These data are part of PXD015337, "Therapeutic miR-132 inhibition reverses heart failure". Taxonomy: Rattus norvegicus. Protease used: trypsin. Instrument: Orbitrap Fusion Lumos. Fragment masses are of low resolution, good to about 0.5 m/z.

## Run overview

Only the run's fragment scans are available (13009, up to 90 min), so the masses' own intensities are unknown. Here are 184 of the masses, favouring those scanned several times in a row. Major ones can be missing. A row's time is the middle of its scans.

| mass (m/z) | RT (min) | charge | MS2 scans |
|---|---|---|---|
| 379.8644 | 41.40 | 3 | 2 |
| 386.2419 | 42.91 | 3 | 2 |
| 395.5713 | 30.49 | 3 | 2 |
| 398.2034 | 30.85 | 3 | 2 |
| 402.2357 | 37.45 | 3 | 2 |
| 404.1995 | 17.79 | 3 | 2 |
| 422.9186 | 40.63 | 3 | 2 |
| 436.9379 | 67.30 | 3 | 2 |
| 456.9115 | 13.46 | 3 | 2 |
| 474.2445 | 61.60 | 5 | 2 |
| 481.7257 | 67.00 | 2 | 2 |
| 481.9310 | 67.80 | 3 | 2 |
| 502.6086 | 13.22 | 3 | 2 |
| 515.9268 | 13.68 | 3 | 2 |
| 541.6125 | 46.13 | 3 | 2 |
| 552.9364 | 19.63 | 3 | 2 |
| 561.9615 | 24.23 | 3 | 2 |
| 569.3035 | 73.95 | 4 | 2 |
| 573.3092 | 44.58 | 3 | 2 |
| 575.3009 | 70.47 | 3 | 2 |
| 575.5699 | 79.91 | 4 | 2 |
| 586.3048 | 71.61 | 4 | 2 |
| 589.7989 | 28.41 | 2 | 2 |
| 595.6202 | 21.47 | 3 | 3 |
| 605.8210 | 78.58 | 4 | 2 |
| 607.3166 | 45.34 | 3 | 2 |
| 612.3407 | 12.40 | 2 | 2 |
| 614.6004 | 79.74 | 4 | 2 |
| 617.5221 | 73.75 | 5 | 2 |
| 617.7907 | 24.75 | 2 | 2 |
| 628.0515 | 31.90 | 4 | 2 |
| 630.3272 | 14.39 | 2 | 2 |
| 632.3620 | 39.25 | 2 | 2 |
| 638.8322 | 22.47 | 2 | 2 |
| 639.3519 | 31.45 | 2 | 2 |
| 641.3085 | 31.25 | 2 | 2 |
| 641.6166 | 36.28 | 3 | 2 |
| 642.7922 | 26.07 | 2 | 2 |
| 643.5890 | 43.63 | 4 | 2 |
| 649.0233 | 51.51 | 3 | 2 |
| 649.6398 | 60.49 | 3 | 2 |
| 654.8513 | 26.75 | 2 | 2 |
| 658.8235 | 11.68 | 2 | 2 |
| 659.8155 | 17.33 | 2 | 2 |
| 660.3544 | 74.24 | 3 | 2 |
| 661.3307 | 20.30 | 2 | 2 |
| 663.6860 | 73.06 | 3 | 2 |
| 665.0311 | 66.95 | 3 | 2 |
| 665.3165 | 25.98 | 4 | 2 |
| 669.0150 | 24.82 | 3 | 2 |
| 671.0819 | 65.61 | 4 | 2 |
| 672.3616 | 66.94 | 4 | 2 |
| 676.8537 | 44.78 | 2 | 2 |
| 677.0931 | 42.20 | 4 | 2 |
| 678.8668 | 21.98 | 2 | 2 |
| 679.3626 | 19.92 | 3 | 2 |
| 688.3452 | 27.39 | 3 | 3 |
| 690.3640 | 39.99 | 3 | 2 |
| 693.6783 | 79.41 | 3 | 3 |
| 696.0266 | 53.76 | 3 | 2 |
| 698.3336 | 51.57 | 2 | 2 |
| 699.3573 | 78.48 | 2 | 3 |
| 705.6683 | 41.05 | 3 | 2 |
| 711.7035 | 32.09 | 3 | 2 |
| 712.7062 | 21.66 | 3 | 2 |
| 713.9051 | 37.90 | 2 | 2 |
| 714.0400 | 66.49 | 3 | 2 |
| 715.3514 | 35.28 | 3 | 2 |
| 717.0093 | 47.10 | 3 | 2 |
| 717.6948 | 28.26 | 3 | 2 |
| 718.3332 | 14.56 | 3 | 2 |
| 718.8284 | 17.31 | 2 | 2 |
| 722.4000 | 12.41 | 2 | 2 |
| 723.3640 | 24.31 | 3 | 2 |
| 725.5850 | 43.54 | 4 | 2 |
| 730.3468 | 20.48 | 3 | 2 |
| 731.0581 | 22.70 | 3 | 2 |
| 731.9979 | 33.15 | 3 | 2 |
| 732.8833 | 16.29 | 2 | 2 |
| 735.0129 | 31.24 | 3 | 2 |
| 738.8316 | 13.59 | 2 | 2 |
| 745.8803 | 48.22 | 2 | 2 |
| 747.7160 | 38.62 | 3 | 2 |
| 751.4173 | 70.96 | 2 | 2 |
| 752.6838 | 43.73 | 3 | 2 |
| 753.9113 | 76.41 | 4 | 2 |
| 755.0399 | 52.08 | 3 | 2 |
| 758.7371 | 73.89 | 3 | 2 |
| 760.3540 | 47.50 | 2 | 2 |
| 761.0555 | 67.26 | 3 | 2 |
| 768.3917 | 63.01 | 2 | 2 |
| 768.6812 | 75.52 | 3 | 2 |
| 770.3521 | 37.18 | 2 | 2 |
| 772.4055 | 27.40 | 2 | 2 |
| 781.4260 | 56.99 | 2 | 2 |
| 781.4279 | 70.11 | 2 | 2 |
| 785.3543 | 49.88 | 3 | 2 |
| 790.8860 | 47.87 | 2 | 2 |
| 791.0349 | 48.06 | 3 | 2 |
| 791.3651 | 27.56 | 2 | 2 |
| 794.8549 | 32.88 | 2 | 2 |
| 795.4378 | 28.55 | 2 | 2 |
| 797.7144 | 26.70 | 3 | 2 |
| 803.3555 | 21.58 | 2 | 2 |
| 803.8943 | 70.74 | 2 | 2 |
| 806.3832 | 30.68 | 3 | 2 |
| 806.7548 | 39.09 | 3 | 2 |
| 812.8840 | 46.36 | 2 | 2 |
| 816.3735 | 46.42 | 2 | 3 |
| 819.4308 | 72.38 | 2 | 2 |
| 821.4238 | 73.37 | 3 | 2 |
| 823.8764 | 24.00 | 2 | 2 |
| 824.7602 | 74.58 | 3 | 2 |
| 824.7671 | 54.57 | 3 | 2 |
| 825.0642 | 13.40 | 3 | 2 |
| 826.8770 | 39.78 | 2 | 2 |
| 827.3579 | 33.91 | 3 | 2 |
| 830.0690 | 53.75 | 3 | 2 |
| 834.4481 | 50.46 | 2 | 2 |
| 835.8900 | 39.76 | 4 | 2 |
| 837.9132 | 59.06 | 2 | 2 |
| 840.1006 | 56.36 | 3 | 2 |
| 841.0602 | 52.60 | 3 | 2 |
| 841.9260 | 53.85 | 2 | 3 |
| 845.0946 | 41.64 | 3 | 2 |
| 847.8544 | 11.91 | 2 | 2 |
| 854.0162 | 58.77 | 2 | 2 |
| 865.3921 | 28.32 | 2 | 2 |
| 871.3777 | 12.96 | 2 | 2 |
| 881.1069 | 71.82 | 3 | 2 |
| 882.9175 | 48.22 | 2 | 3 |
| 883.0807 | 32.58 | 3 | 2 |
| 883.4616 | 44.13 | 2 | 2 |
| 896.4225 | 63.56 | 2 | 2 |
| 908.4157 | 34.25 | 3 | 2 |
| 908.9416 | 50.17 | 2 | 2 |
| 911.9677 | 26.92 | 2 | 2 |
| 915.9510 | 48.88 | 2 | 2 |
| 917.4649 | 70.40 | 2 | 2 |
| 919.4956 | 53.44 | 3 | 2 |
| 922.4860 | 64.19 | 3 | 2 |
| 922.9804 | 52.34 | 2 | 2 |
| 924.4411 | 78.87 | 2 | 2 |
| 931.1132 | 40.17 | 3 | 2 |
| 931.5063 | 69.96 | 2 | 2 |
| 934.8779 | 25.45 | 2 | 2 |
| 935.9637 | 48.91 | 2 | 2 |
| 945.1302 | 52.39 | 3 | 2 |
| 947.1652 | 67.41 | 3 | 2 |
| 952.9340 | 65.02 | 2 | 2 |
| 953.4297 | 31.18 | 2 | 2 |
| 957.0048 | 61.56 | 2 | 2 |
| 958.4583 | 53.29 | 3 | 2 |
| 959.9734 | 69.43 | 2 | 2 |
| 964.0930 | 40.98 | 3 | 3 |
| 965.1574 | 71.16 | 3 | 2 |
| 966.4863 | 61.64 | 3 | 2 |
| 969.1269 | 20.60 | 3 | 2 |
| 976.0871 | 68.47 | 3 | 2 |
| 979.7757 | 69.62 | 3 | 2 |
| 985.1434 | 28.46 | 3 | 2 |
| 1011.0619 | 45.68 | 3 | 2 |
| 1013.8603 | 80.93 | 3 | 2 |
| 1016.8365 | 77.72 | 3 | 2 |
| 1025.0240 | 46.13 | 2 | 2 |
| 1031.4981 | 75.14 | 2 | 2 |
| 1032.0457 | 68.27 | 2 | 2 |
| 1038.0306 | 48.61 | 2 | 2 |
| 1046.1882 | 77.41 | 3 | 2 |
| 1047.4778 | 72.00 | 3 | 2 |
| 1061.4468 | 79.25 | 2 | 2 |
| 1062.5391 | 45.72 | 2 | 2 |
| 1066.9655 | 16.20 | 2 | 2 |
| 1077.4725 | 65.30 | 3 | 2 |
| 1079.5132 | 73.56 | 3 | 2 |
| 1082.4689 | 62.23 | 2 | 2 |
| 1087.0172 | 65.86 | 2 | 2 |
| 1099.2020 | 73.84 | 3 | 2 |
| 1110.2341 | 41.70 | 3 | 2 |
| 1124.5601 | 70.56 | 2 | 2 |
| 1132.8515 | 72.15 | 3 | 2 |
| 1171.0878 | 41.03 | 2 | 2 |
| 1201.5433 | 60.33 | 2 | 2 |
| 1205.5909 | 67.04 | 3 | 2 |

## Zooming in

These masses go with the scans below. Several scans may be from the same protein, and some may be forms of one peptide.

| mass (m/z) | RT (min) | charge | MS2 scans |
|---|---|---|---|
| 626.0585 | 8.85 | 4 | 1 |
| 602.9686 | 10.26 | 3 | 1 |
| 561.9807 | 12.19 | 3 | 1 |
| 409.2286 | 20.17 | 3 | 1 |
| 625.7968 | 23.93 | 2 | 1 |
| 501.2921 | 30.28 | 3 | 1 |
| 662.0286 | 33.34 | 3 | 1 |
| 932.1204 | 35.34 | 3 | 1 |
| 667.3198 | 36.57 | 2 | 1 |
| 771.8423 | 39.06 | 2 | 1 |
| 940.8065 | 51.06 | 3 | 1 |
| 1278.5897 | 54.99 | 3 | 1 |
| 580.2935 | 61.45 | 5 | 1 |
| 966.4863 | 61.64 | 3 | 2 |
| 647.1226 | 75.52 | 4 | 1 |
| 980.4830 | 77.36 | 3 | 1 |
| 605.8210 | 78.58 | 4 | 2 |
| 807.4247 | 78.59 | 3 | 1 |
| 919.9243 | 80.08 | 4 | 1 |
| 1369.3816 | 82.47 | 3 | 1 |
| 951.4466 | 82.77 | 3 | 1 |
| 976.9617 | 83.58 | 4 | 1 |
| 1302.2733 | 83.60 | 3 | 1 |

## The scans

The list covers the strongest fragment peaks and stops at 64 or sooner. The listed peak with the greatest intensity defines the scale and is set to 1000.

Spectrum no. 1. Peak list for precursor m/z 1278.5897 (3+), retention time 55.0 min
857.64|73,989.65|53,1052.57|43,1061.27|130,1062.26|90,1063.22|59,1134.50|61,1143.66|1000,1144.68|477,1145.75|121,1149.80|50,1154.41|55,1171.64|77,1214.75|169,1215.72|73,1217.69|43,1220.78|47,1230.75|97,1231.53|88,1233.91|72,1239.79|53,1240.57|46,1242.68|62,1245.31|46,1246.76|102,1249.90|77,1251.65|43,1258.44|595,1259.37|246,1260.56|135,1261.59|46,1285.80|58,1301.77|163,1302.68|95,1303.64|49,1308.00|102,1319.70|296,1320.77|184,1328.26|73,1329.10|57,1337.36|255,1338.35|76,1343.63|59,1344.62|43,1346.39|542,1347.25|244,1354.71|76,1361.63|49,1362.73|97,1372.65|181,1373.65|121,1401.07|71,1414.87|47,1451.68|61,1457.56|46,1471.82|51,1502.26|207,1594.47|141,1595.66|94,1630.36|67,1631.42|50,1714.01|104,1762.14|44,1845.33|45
Assigned peaks: y9 (989.65), y11 (1143.66), y12 (1214.75), y13 (1285.80), y17 (1714.01), y17(2+) (857.64), y25(2+) (1258.44), y26(2+) (1308.00), y32(2+) (1594.47), b12 (1220.78), b13 (1319.70), b21(2+) (1061.27), b27(2+) (1346.39), b30(2+) (1471.82), b27-H2O(2+) (1337.36), b13-H2O or b26-H2O(2+) (1301.77), y11+i (1144.68), y12+i (1215.72), b13+i (1320.77)
Ranking:
- ALEMMAGQTTDAVPSKESEGSPDTDAAPGPDTDVTLTK (prob. 90%)
Source protein: Microtubule-associated protein 4 (Map4, Q5M7W5)

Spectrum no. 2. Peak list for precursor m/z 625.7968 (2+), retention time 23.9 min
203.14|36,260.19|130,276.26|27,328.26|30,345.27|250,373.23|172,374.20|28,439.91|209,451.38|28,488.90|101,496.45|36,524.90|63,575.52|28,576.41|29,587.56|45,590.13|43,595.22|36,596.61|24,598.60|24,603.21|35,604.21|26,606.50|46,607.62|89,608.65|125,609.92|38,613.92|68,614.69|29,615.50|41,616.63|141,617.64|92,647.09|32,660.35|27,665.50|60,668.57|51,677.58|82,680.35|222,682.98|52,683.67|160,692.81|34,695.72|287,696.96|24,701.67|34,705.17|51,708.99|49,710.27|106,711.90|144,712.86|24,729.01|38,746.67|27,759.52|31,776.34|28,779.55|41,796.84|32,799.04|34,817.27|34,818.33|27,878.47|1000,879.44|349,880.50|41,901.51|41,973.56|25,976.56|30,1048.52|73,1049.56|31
Assigned peaks: y8 (878.47), y8(2+) (439.91), y10 (1048.52), b2 (203.14), b3 (260.19), b4 (373.23), y9-H2O (973.56), b9-H2O (901.51), a4 (345.27), prec-H2O(2+) (616.63), b4+i (374.20), y8+i (879.44), y10+i (1049.56)
Ranking:
- AMGLPC[Carbamidomethyl]STTQGK (prob. 90%)
Source protein: Alpha-mannosidase 2 (Man2a1, P28494)

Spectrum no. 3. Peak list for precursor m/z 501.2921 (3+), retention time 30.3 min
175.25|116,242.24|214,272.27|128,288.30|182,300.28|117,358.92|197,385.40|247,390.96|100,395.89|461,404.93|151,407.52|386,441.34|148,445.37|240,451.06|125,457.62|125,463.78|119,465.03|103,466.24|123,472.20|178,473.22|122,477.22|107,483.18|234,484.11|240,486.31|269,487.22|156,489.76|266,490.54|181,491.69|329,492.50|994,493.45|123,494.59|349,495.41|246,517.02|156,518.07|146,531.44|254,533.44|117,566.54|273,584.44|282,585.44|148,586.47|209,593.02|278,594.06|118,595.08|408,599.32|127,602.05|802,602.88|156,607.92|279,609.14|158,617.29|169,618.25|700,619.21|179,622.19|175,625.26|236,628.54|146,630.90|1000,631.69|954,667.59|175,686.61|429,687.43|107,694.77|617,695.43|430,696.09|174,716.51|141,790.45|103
Assigned peaks: y6 (716.51), y6(2+) (358.92), y9(2+) (517.02), y10(2+) (566.54), y11(2+) (630.90), y12(2+) (694.77), b2 (242.24), b9(2+) (491.69)
Ranking:
- LQEVSTKPVYIPK (prob. 98%)
Source protein: E3 ubiquitin/ISG15 ligase TRIM25 (Trim25, Q6P7B3)

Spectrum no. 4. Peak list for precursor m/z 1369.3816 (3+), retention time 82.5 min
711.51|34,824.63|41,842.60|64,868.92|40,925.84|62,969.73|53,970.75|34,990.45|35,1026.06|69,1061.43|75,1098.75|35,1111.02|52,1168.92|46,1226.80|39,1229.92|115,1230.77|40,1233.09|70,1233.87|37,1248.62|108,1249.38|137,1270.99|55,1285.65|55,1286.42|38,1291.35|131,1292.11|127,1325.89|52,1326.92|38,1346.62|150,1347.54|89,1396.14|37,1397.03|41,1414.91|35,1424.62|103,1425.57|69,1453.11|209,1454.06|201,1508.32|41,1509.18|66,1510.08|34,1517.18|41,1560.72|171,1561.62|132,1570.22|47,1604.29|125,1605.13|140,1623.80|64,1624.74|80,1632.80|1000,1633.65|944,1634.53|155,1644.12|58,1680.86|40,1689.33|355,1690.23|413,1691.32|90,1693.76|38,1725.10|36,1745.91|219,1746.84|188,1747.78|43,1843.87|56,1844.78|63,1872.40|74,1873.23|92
Assigned peaks: y10 (1098.75), y11 (1226.80), y19(2+) (1026.06), y21(2+) (1111.02), y22(2+) (1168.92), y23(2+) (1233.09), y25(2+) (1346.62), y26(2+) (1396.14), y27(2+) (1424.62), y28(2+) (1453.11), y31(2+) (1604.29), y32(2+) (1632.80), y33(2+) (1689.33), y34(2+) (1745.91), y36(2+) (1843.87), y36(3+) (1229.92), y37(2+) (1872.40), y37(3+) (1248.62), y38(3+) (1291.35), b8 (842.60), b15 (1414.91), b34(2+) (1725.10), b17-NH3 (1624.74)
Ranking:
- SFQGPVLIGSSQGGVNIEDVAAEN[Deamidated]PEAIVKEPVDIIEGVK (prob. 70%)
- something unlisted (prob. 30%)
Source protein: Succinate--CoA ligase [ADP-forming] subunit beta, mitochondrial (Sucla2, F1LM47), if the peptide is right

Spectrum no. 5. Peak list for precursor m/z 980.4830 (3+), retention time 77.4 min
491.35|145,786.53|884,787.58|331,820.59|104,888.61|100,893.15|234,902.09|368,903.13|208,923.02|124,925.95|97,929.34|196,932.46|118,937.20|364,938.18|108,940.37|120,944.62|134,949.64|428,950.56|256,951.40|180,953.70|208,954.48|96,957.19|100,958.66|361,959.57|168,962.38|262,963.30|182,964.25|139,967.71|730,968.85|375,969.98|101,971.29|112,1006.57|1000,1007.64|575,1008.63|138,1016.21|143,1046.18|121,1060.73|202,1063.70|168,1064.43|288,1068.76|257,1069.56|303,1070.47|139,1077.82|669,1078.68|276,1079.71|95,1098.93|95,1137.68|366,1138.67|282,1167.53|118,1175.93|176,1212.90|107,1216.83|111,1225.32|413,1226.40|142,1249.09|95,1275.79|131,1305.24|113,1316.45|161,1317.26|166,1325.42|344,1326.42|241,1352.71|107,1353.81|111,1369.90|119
Assigned peaks: y5 (491.35), y8 (786.53), y9 (949.64), y10 (1006.57), y11 (1137.68), y13 (1352.71), y15(2+) (820.59), y26(3+) (957.19), b9 (953.70), b16(2+) (902.09), b17(2+) (967.71), b19(2+) (1077.82), b21(2+) (1175.93), b22(2+) (1225.32), b23(2+) (1275.79), b24(2+) (1325.42), b16-H2O(2+) (893.15), b17-H2O(2+) (958.66), y8+i (787.58), y9+i (950.56), y10+i (1007.64), y11+i (1138.67), y13+i (1353.81)
Ranking:
- ASNQPVKEVMDTWTSQMGYPVVTVSGK (prob. 90%)
Source protein: Glutamyl aminopeptidase (Enpep, P50123)

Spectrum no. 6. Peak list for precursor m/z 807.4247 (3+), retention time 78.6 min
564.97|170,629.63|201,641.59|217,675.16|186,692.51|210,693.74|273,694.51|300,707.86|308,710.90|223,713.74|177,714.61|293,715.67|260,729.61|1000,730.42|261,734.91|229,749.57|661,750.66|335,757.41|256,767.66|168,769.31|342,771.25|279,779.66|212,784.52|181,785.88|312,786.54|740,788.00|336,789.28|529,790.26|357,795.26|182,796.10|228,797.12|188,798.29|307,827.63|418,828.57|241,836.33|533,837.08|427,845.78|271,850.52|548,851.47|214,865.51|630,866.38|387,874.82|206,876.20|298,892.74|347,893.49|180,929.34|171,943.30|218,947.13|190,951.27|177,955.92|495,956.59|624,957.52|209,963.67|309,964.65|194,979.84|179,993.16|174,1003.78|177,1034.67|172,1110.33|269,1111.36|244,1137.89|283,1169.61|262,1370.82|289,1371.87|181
Assigned peaks: y6 (692.51), y7 (749.57), y8 (850.52), y9 (963.67), y10 (1034.67), b9(2+) (564.97), b10(2+) (629.63), b12(2+) (729.61), b13(2+) (785.88), b14(2+) (836.33), y7+i (750.66), y8+i (851.47), y9+i (964.65)
Ranking:
- EFRGQHFILEEAITGDFALVK (prob. 90%)
Source protein: Succinyl-CoA:3-ketoacid coenzyme A transferase 1, mitochondrial (Oxct1, B2GV06)

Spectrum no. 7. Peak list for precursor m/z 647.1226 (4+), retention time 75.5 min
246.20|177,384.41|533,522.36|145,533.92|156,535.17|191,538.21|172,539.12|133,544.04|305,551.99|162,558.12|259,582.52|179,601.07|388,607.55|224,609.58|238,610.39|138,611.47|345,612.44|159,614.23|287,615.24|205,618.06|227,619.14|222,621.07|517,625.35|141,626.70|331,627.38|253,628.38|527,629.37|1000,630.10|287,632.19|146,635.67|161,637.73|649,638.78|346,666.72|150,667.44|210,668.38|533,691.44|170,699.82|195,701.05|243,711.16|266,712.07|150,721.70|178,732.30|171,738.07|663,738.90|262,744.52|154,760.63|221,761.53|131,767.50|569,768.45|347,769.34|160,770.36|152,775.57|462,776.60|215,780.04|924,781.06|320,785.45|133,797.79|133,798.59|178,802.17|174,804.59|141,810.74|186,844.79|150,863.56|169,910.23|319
Assigned peaks: y2 (246.20), y7 (767.50), y7(2+) (384.41), b7 (625.35), b12(2+) (582.52), b13(2+) (618.06), b17(2+) (802.17), b19(2+) (910.23), b14(2+) or y13-H2O(2+) (667.44), y7+i (768.45)
Ranking:
- GVAGALRPLLQSAVPATSEPPVLDVK (prob. 90%)
Source protein: Cytochrome b-c1 complex subunit Rieske, mitochondrial (Uqcrfs1, P20788)

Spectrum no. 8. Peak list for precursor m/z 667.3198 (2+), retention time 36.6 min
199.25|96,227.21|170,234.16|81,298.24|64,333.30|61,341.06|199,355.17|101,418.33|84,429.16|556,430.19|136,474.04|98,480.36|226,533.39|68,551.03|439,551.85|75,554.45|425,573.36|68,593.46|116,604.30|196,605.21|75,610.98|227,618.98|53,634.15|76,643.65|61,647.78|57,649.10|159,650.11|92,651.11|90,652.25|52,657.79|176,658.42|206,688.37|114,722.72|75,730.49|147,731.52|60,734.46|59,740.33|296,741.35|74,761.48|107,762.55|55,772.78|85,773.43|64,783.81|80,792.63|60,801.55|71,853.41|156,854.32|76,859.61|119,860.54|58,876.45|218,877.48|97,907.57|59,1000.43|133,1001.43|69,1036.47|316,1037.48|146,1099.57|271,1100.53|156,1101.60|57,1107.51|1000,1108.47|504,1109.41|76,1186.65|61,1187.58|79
Assigned peaks: y4 (418.33), y5 (533.39), y7 (761.48), y8 (876.45), y9 (1036.47), y10 (1107.51), y10(2+) (554.45), y11(2+) (610.98), b2 (227.21), b3 (298.24), b5 (573.36), b6 (688.37), b7 (801.55), b11 (1187.58), a2 (199.25), a7 (773.43), prec-H2O(2+) (658.42), y7+i (762.55), y8+i (877.48), y9+i (1037.48), y10+i (1108.47)
Ranking:
- ILAC[Carbamidomethyl]DDLDEAAK (prob. 99%)
Source protein: Succinate--CoA ligase [ADP-forming] subunit beta, mitochondrial (Sucla2, F1LM47)

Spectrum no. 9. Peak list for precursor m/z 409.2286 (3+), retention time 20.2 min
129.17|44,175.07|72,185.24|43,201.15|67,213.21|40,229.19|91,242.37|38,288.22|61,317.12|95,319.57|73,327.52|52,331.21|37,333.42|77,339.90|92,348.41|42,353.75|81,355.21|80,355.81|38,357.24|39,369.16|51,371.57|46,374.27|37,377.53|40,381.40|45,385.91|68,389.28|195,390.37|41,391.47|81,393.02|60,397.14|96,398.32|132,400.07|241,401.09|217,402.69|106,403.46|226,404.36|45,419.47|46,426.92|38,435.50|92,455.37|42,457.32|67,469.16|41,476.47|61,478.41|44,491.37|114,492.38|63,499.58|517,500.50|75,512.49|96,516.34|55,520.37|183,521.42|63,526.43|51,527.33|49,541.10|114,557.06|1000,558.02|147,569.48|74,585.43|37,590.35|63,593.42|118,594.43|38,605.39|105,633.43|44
Assigned peaks: y3 (389.28), y4 (520.37), y5 (633.43), y5(2+) (317.12), y7(2+) (435.50), y8(2+) (499.58), y9(2+) (557.06), b2 (229.19), b3 (357.24), b5 (593.42), b6(2+) (353.75), a2 (201.15), prec-H2O(3+) (403.46), y3+i (390.37), y4+i (521.42), b5+i (594.43)
Ranking:
- IDKVHLMVDR (prob. 99%)
Source protein: Ectonucleotide pyrophosphatase/phosphodiesterase family member 3 (Enpp3, P97675)

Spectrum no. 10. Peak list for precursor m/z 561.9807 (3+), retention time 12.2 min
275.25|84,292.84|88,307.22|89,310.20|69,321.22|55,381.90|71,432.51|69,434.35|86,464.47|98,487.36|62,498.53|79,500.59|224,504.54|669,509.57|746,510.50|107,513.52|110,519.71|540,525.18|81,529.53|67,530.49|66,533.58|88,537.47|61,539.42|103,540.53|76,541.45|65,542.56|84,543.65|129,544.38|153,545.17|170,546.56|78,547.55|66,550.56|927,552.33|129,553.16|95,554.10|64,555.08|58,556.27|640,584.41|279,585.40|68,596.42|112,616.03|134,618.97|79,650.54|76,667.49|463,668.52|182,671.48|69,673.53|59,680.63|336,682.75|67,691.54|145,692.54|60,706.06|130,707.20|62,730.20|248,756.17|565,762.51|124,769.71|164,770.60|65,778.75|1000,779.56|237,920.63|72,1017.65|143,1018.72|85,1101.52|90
Assigned peaks: y3 (321.22), y4 (434.35), y6 (691.54), y7 (762.51), y8(2+) (432.51), y9 (920.63), y10 (1017.65), y10(2+) (509.57), y11(2+) (545.17), y13(2+) (616.03), y14(2+) (680.63), y15(2+) (730.20), y16(2+) (778.75), y16(3+) (519.71), b6 (596.42), b7 (667.49), b14(2+) (682.75), y5-H2O (544.38), y10-H2O(2+) (500.59), y14-H2O(2+) (671.48), b16(3+) or y16-H2O(3+) (513.52), b16(2+) or y16-H2O(2+) (769.71), prec-H2O(3+) (556.27), b7+i (668.52), y6+i (692.54), y10+i (1018.72)
Ranking:
- KPVEAAAPGTAEKLSSK (prob. 99%)
Source protein: Serpin H1 (Serpinh1, P29457)

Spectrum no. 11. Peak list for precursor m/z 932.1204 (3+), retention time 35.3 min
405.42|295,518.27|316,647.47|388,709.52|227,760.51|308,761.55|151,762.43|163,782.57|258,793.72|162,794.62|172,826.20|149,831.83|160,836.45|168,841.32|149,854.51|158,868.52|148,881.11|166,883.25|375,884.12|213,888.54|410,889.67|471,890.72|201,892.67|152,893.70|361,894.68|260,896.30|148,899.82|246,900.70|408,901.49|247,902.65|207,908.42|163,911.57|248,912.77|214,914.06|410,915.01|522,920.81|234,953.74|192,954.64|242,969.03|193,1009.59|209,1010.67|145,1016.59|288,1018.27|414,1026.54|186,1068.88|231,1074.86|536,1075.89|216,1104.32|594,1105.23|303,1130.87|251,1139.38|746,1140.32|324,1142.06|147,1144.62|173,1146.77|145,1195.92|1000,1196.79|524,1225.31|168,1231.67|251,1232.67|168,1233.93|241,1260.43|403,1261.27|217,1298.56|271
Assigned peaks: y3 (405.42), y4 (518.27), y5 (647.47), y6 (760.51), y7 (888.54), y8 (1016.59), y9 (1144.62), y10 (1231.67), y16(2+) (893.70), y20(2+) (1104.32), y22(2+) (1233.93), b7 (841.32), b9 (1009.59), b15(2+) (782.57), b16(2+) (826.20), b19(2+) (1018.27), b20(2+) (1074.86), b21(2+) (1139.38), b22(2+) (1195.92), b23(2+) (1260.43), b17-H2O(2+) (881.11), y6+i (761.55), b9+i (1010.67), y10+i (1232.67)
Ranking:
- AQEMQPRPAPEAAGESQQQLEIETR (prob. 99%)
Source protein: Signal transducer and activator of transcription (Stat2, Q5XI26)

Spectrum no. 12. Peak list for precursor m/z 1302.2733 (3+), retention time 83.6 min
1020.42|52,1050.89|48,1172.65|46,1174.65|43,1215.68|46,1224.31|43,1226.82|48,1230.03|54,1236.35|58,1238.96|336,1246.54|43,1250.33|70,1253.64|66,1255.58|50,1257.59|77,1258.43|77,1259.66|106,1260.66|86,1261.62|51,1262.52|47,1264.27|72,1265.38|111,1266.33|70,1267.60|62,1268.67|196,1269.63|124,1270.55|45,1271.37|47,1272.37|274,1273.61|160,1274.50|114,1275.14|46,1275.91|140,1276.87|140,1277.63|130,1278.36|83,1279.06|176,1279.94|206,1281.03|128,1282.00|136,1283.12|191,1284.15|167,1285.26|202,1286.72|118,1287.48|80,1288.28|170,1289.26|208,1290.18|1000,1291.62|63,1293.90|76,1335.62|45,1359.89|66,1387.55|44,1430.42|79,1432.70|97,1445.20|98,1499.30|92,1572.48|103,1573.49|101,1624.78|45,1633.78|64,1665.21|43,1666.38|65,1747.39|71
Assigned peaks: y24(2+) (1430.42), y26(2+) (1572.48), y28(2+) (1665.21)
Ranking:
- DLYLASVFHATAFEWDTEGNPFDQDIYGREELR (prob. 60%)
- something unlisted (prob. 40%)
Source protein: Serpin H1 (Serpinh1, P29457), if the peptide is right

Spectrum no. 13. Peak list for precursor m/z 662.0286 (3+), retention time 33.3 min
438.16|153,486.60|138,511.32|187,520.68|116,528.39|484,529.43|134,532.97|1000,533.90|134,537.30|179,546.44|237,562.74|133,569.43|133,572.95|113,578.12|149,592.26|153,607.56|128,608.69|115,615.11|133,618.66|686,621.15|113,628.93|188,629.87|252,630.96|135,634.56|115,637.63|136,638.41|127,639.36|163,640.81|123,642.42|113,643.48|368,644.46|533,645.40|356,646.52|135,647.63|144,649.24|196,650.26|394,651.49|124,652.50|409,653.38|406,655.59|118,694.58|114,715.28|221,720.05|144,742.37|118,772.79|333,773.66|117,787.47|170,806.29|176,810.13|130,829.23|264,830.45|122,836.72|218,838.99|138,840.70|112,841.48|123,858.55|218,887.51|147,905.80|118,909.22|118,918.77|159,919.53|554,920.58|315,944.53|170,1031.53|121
Assigned peaks: y4 (546.44), y8 (887.51), y9 (944.53), y10(2+) (537.30), y11(2+) (572.95), b7 (840.70), b11(2+) (578.12), b14(2+) (720.05), b17(2+) (905.80)
Ranking:
- KLKELEVAEGGGQVELER (prob. 99%)
Source protein: Hsp90 co-chaperone Cdc37 (Cdc37, Q63692)

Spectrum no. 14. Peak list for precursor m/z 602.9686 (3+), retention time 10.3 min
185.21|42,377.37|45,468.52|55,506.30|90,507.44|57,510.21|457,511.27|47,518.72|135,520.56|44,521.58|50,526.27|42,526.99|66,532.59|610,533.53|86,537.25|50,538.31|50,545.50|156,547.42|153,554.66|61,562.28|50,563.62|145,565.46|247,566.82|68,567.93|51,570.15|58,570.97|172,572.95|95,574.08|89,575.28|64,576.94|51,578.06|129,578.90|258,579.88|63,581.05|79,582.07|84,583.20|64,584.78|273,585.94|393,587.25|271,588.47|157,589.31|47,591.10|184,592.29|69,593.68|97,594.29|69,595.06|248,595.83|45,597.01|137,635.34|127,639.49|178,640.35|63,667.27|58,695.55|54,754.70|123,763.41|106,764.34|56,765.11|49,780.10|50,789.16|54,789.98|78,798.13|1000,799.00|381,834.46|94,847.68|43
Assigned peaks: y3 (377.37), y5 (587.25), y9(2+) (570.97), y10(2+) (639.49), y12(2+) (754.70), y13(2+) (798.13), y13(3+) (532.59), y14(3+) (565.46), b6 (667.27), a2 (185.21), prec-H2O(3+) (597.01)
Ranking:
- LVSTEHQC[Carbamidomethyl]QHPLTTR (prob. 99%)
Source protein: Latent transforming growth factor beta binding protein 3 (Ltbp3, A0A8I6AVC5)

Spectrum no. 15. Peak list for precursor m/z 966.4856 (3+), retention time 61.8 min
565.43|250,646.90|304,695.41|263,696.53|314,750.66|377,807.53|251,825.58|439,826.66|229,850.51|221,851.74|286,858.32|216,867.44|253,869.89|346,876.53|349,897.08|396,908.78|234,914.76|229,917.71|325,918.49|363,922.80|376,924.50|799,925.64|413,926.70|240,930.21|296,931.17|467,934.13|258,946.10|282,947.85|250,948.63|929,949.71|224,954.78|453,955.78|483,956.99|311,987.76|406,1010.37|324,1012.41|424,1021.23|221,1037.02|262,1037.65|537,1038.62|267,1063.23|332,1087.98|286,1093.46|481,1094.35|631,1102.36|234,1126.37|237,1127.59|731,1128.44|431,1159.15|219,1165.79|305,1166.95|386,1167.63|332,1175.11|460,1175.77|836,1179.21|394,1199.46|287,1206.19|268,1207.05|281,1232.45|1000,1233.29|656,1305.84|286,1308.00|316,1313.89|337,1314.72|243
Assigned peaks: y5 (565.43), y6 (696.53), y7 (825.58), y8 (924.50), y9 (1037.65), y10 (1165.79), y15(2+) (897.08), y16(2+) (954.78), y17(2+) (1012.41), y19(2+) (1175.11), y20(2+) (1232.45), y21(2+) (1313.89), b15(2+) (931.17), b16(2+) (987.76), b17(2+) (1037.02), b19(2+) (1166.95), b22(2+) (1308.00), y7-H2O (807.53), y7+i (826.66), y8+i (925.64), y9+i (1038.62)
Ranking:
- TGLYNYYDDEKEKLQLVEMPLAHK (prob. 99%)
Source protein: Serpin H1 (Serpinh1, P29457)

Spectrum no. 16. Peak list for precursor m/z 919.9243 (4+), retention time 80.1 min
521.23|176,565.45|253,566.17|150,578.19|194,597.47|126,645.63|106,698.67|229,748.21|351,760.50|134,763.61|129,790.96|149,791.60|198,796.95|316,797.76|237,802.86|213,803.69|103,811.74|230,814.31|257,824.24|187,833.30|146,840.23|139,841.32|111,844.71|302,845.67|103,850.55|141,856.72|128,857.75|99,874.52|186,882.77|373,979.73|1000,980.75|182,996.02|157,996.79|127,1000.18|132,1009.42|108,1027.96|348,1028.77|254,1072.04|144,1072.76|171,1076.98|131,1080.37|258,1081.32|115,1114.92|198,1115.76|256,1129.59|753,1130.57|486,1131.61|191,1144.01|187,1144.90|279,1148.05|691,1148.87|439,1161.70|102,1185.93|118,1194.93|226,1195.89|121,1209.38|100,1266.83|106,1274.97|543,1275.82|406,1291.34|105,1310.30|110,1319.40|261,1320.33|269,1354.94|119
Assigned peaks: y5 (760.50), y6 (874.52), y9 (1129.59), y9(2+) (565.45), y16(2+) (1000.18), y20(2+) (1209.38), y22(2+) (1319.40), y23(2+) (1354.94), b16(2+) (840.23), b20(2+) (1080.37), b21(2+) (1144.01), b22(2+) (1194.93), b22(3+) (796.95), b23(2+) (1274.97), b24(3+) or y14(2+) (882.77), b28(3+) or y17(2+) (1027.96), y9+i (1130.57)
Ranking:
- RPYGVGLLIAGYDDMGPHVFQTC[Carbamidomethyl]PSANYFDC[Carbamidomethyl]R (prob. 99%)
Source protein: Proteasome subunit alpha type-1 (Psma1, P18420)

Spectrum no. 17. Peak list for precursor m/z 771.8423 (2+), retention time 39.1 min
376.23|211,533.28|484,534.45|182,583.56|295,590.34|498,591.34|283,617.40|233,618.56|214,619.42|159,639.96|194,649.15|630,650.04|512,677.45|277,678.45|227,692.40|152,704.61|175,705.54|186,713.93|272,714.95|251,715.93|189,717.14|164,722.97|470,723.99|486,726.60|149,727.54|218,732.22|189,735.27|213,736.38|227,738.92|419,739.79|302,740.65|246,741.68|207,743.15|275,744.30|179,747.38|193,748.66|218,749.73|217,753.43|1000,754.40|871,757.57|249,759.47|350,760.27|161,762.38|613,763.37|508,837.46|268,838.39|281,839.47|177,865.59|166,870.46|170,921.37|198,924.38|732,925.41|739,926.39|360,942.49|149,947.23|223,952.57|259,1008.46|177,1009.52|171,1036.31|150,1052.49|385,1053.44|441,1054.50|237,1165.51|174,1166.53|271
Assigned peaks: y7 (837.46), b3 (376.23), b9 (1053.44), b10 (1166.53), b9-NH3 (1036.31), y8 or b8 (924.38), b9+i (1054.50)
Ranking:
- QSC[Carbamidomethyl]RSSM[Oxidation]AELMAR (prob. 95%)
Source protein: WWC family member 3 (Wwc3, M0R8P6)

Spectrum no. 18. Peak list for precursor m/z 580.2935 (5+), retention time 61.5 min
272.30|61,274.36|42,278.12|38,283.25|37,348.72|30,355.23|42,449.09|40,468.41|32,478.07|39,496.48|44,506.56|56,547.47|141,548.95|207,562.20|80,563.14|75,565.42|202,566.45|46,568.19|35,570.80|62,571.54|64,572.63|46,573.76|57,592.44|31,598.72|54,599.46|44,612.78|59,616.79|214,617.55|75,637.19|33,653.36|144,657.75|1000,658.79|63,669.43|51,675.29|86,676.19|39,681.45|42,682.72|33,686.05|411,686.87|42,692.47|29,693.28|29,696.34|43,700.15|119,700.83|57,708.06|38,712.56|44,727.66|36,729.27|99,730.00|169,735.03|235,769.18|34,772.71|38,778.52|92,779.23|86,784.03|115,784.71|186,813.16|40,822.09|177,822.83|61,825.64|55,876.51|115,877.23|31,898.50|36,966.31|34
Assigned peaks: y3 (355.23), y4 (468.41), y5 (565.42), y6 (696.34), y17(3+) (675.29), y19(3+) (784.03), y20(3+) (822.09), y21(3+) (876.51), b3 (272.30), b18(3+) (735.03), y5-H2O (547.47), b17-H2O(3+) or b17-NH3(3+) (686.05), y5+i (566.45)
Ranking:
- TGLYNYYDDEKEKLQLVEMPLAHK (prob. 99%)
Source protein: Serpin H1 (Serpinh1, P29457)

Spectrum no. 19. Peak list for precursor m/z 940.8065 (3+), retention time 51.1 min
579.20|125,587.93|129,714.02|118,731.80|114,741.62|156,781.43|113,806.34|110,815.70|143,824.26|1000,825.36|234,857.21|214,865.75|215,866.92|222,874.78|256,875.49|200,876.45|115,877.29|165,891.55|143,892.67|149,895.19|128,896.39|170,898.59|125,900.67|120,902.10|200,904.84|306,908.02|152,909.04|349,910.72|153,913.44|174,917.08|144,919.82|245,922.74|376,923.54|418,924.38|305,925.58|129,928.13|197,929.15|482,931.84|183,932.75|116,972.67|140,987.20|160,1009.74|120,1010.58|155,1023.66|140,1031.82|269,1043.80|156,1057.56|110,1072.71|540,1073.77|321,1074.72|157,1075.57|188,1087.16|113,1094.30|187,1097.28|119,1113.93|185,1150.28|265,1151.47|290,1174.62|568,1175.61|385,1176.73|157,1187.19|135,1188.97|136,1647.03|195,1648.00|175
Assigned peaks: y11 (1072.71), y17 (1647.03), y17(2+) (824.26), y19(2+) (917.08), y22(2+) (1097.28), b6 (741.62), b9 (1075.57), b10 (1174.62), b17(2+) (923.54), b19(2+) (1023.66), b23(2+) (1188.97), b9-H2O (1057.56), y11+i (1073.77), b10+i (1175.61), y17+i (1648.00)
Ranking:
- RQDDLISC[Carbamidomethyl]SVPSTTSTPTVTSAAGLQK (prob. 99%)
Source protein: Protein phosphatase 1 regulatory subunit 12A (Ppp1r12a, Q10728)

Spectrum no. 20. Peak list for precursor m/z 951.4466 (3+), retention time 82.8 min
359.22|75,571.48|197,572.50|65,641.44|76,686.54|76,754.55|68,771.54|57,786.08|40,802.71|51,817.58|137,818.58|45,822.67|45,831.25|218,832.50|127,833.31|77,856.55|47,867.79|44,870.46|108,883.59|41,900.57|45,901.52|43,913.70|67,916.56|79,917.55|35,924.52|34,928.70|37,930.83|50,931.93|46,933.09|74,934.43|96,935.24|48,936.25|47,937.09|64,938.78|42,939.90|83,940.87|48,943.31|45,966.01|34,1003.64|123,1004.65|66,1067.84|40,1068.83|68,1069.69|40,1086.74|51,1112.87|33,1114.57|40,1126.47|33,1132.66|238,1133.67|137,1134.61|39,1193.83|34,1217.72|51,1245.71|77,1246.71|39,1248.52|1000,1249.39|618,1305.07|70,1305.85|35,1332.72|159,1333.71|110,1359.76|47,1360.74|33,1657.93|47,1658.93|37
Assigned peaks: b7 (831.25), b20(2+) (1067.84)
Ranking:
- MDNISRNVGNASESQRC[Carbamidomethyl]AGSLLMADR (prob. 45%)
- something unlisted (prob. 55%)
Source protein: Osteoclastogenesis associated transmembrane protein 1 (Ostm1, Q4QQU9), if the peptide is right

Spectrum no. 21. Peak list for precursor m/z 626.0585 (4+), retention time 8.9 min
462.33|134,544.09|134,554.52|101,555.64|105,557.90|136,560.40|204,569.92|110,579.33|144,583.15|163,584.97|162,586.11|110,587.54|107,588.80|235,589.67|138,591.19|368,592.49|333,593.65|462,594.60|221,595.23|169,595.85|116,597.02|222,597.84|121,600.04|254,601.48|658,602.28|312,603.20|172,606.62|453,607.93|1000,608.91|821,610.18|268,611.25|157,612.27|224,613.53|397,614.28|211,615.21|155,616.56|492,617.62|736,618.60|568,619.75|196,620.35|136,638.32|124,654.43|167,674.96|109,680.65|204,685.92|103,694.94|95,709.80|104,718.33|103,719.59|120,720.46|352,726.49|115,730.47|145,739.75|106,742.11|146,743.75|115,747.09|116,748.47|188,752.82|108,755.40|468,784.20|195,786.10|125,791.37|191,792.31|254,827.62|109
Assigned peaks: y4 (462.33), y5 (591.19), y6 (720.46), b14(2+) (748.47), b15(2+) (784.20), b16(2+) (827.62)
Ranking:
- KATQVGEKPPKDESASQEESEAR (prob. 90%)
Source protein: Vasodilator-stimulated phosphoprotein (Vasp, F7EWC1)

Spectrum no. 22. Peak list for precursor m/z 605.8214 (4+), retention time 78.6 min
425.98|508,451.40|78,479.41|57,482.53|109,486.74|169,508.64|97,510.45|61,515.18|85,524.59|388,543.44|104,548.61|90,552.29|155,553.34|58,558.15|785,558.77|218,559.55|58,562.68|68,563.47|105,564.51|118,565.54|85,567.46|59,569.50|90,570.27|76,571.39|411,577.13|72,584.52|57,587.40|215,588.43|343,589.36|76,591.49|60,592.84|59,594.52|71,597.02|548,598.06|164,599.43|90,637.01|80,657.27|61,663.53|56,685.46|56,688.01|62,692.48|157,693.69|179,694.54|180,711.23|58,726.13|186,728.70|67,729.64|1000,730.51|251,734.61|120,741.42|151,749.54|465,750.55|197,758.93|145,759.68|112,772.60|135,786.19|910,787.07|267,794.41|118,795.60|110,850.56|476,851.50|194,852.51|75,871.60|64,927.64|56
Same neutral mass as scan 6, at another charge and at about the same time. Shared peaks include scan 6's b12(2+), b13(2+), y6, y7 and y8.
Assigned peaks: y6 (692.48), y7 (749.54), y8 (850.56), y8(2+) (425.98), y9(2+) (482.53), b12(2+) (729.64), b13(2+) (786.19), b13(3+) (524.59), b14(3+) (558.15), y7+i (750.55), y8+i (851.50)
Ranking:
- EFRGQHFILEEAITGDFALVK (prob. 99%)
Source protein: Succinyl-CoA:3-ketoacid coenzyme A transferase 1, mitochondrial (Oxct1, B2GV06)

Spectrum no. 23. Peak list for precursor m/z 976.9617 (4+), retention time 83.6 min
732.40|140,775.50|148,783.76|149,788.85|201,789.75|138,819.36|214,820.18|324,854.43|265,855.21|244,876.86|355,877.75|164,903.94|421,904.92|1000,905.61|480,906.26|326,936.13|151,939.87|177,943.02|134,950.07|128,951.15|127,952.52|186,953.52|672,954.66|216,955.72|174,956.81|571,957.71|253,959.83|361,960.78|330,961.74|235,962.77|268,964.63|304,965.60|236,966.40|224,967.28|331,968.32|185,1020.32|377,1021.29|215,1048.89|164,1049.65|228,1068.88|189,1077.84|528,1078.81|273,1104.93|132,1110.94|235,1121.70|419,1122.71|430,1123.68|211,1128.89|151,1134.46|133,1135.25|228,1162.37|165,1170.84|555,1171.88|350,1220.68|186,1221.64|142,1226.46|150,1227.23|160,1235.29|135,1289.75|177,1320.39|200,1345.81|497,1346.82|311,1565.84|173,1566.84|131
Assigned peaks: y13(2+) (819.36), y15(2+) (904.92), y17(2+) (1020.32), y19(2+) (1170.84), y20(2+) (1235.29), b12 (1289.75), b14 (1565.84), b18(2+) or y26(3+) (1048.89), b19(2+) or y18(2+) (1077.84), b20(2+) or y29(3+) (1134.46), b14+i (1566.84)
Ranking:
- DLYLASVFHATAFEWDTEGNPFDQDIYGREELR (prob. 90%)
Source protein: Serpin H1 (Serpinh1, P29457)

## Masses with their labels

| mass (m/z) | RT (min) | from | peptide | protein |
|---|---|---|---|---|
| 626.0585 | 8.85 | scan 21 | KATQVGEKPPKDESASQEESEAR | Vasp |
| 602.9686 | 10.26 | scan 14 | LVSTEHQC[Carbamidomethyl]QHPLTTR | Ltbp3 |
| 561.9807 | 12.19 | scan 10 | KPVEAAAPGTAEKLSSK | Serpinh1 |
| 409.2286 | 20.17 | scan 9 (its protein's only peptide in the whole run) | IDKVHLMVDR | Enpp3 (rests on one peptide) |
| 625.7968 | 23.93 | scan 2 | AMGLPC[Carbamidomethyl]STTQGK | Man2a1 |
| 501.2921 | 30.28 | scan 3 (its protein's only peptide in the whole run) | LQEVSTKPVYIPK | Trim25 (rests on one peptide) |
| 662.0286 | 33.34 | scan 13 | KLKELEVAEGGGQVELER | Cdc37 |
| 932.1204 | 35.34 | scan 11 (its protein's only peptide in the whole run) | AQEMQPRPAPEAAGESQQQLEIETR | Stat2 (rests on one peptide) |
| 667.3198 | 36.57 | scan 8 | ILAC[Carbamidomethyl]DDLDEAAK | Sucla2 |
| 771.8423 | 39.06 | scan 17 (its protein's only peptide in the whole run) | QSC[Carbamidomethyl]RSSM[Oxidation]AELMAR | Wwc3 (rests on one peptide) |
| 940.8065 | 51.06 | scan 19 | RQDDLISC[Carbamidomethyl]SVPSTTSTPTVTSAAGLQK | Ppp1r12a |
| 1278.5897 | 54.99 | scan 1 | ALEMMAGQTTDAVPSKESEGSPDTDAAPGPDTDVTLTK | Map4 |
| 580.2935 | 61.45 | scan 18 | TGLYNYYDDEKEKLQLVEMPLAHK | Serpinh1 |
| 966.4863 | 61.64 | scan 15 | TGLYNYYDDEKEKLQLVEMPLAHK | Serpinh1 |
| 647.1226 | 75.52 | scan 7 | GVAGALRPLLQSAVPATSEPPVLDVK | Uqcrfs1 |
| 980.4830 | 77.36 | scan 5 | ASNQPVKEVMDTWTSQMGYPVVTVSGK | Enpep |
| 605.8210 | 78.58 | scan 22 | EFRGQHFILEEAITGDFALVK | Oxct1 |
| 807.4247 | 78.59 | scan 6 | EFRGQHFILEEAITGDFALVK | Oxct1 |
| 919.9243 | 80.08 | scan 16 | RPYGVGLLIAGYDDMGPHVFQTC[Carbamidomethyl]PSANYFDC[Carbamidomethyl]R | Psma1 |
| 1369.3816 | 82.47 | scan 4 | SFQGPVLIGSSQGGVNIEDVAAEN[Deamidated]PEAIVKEPVDIIEGVK (uncertain) | Sucla2, if the peptide is right |
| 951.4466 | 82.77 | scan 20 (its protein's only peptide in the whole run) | MDNISRNVGNASESQRC[Carbamidomethyl]AGSLLMADR (only a guess) | Ostm1, if the peptide is right (rests on one peptide) |
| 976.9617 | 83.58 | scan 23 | DLYLASVFHATAFEWDTEGNPFDQDIYGREELR | Serpinh1 |
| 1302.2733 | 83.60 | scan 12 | DLYLASVFHATAFEWDTEGNPFDQDIYGREELR (uncertain) | Serpinh1, if the peptide is right |

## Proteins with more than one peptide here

- Scans 10, 15, 18 and 23: 3 peptides of Serpin H1 (Serpinh1, P29457). These scans cover residues 22-38, 239-262 and 344-376 of its 417 residues. Scan 12 may belong here too.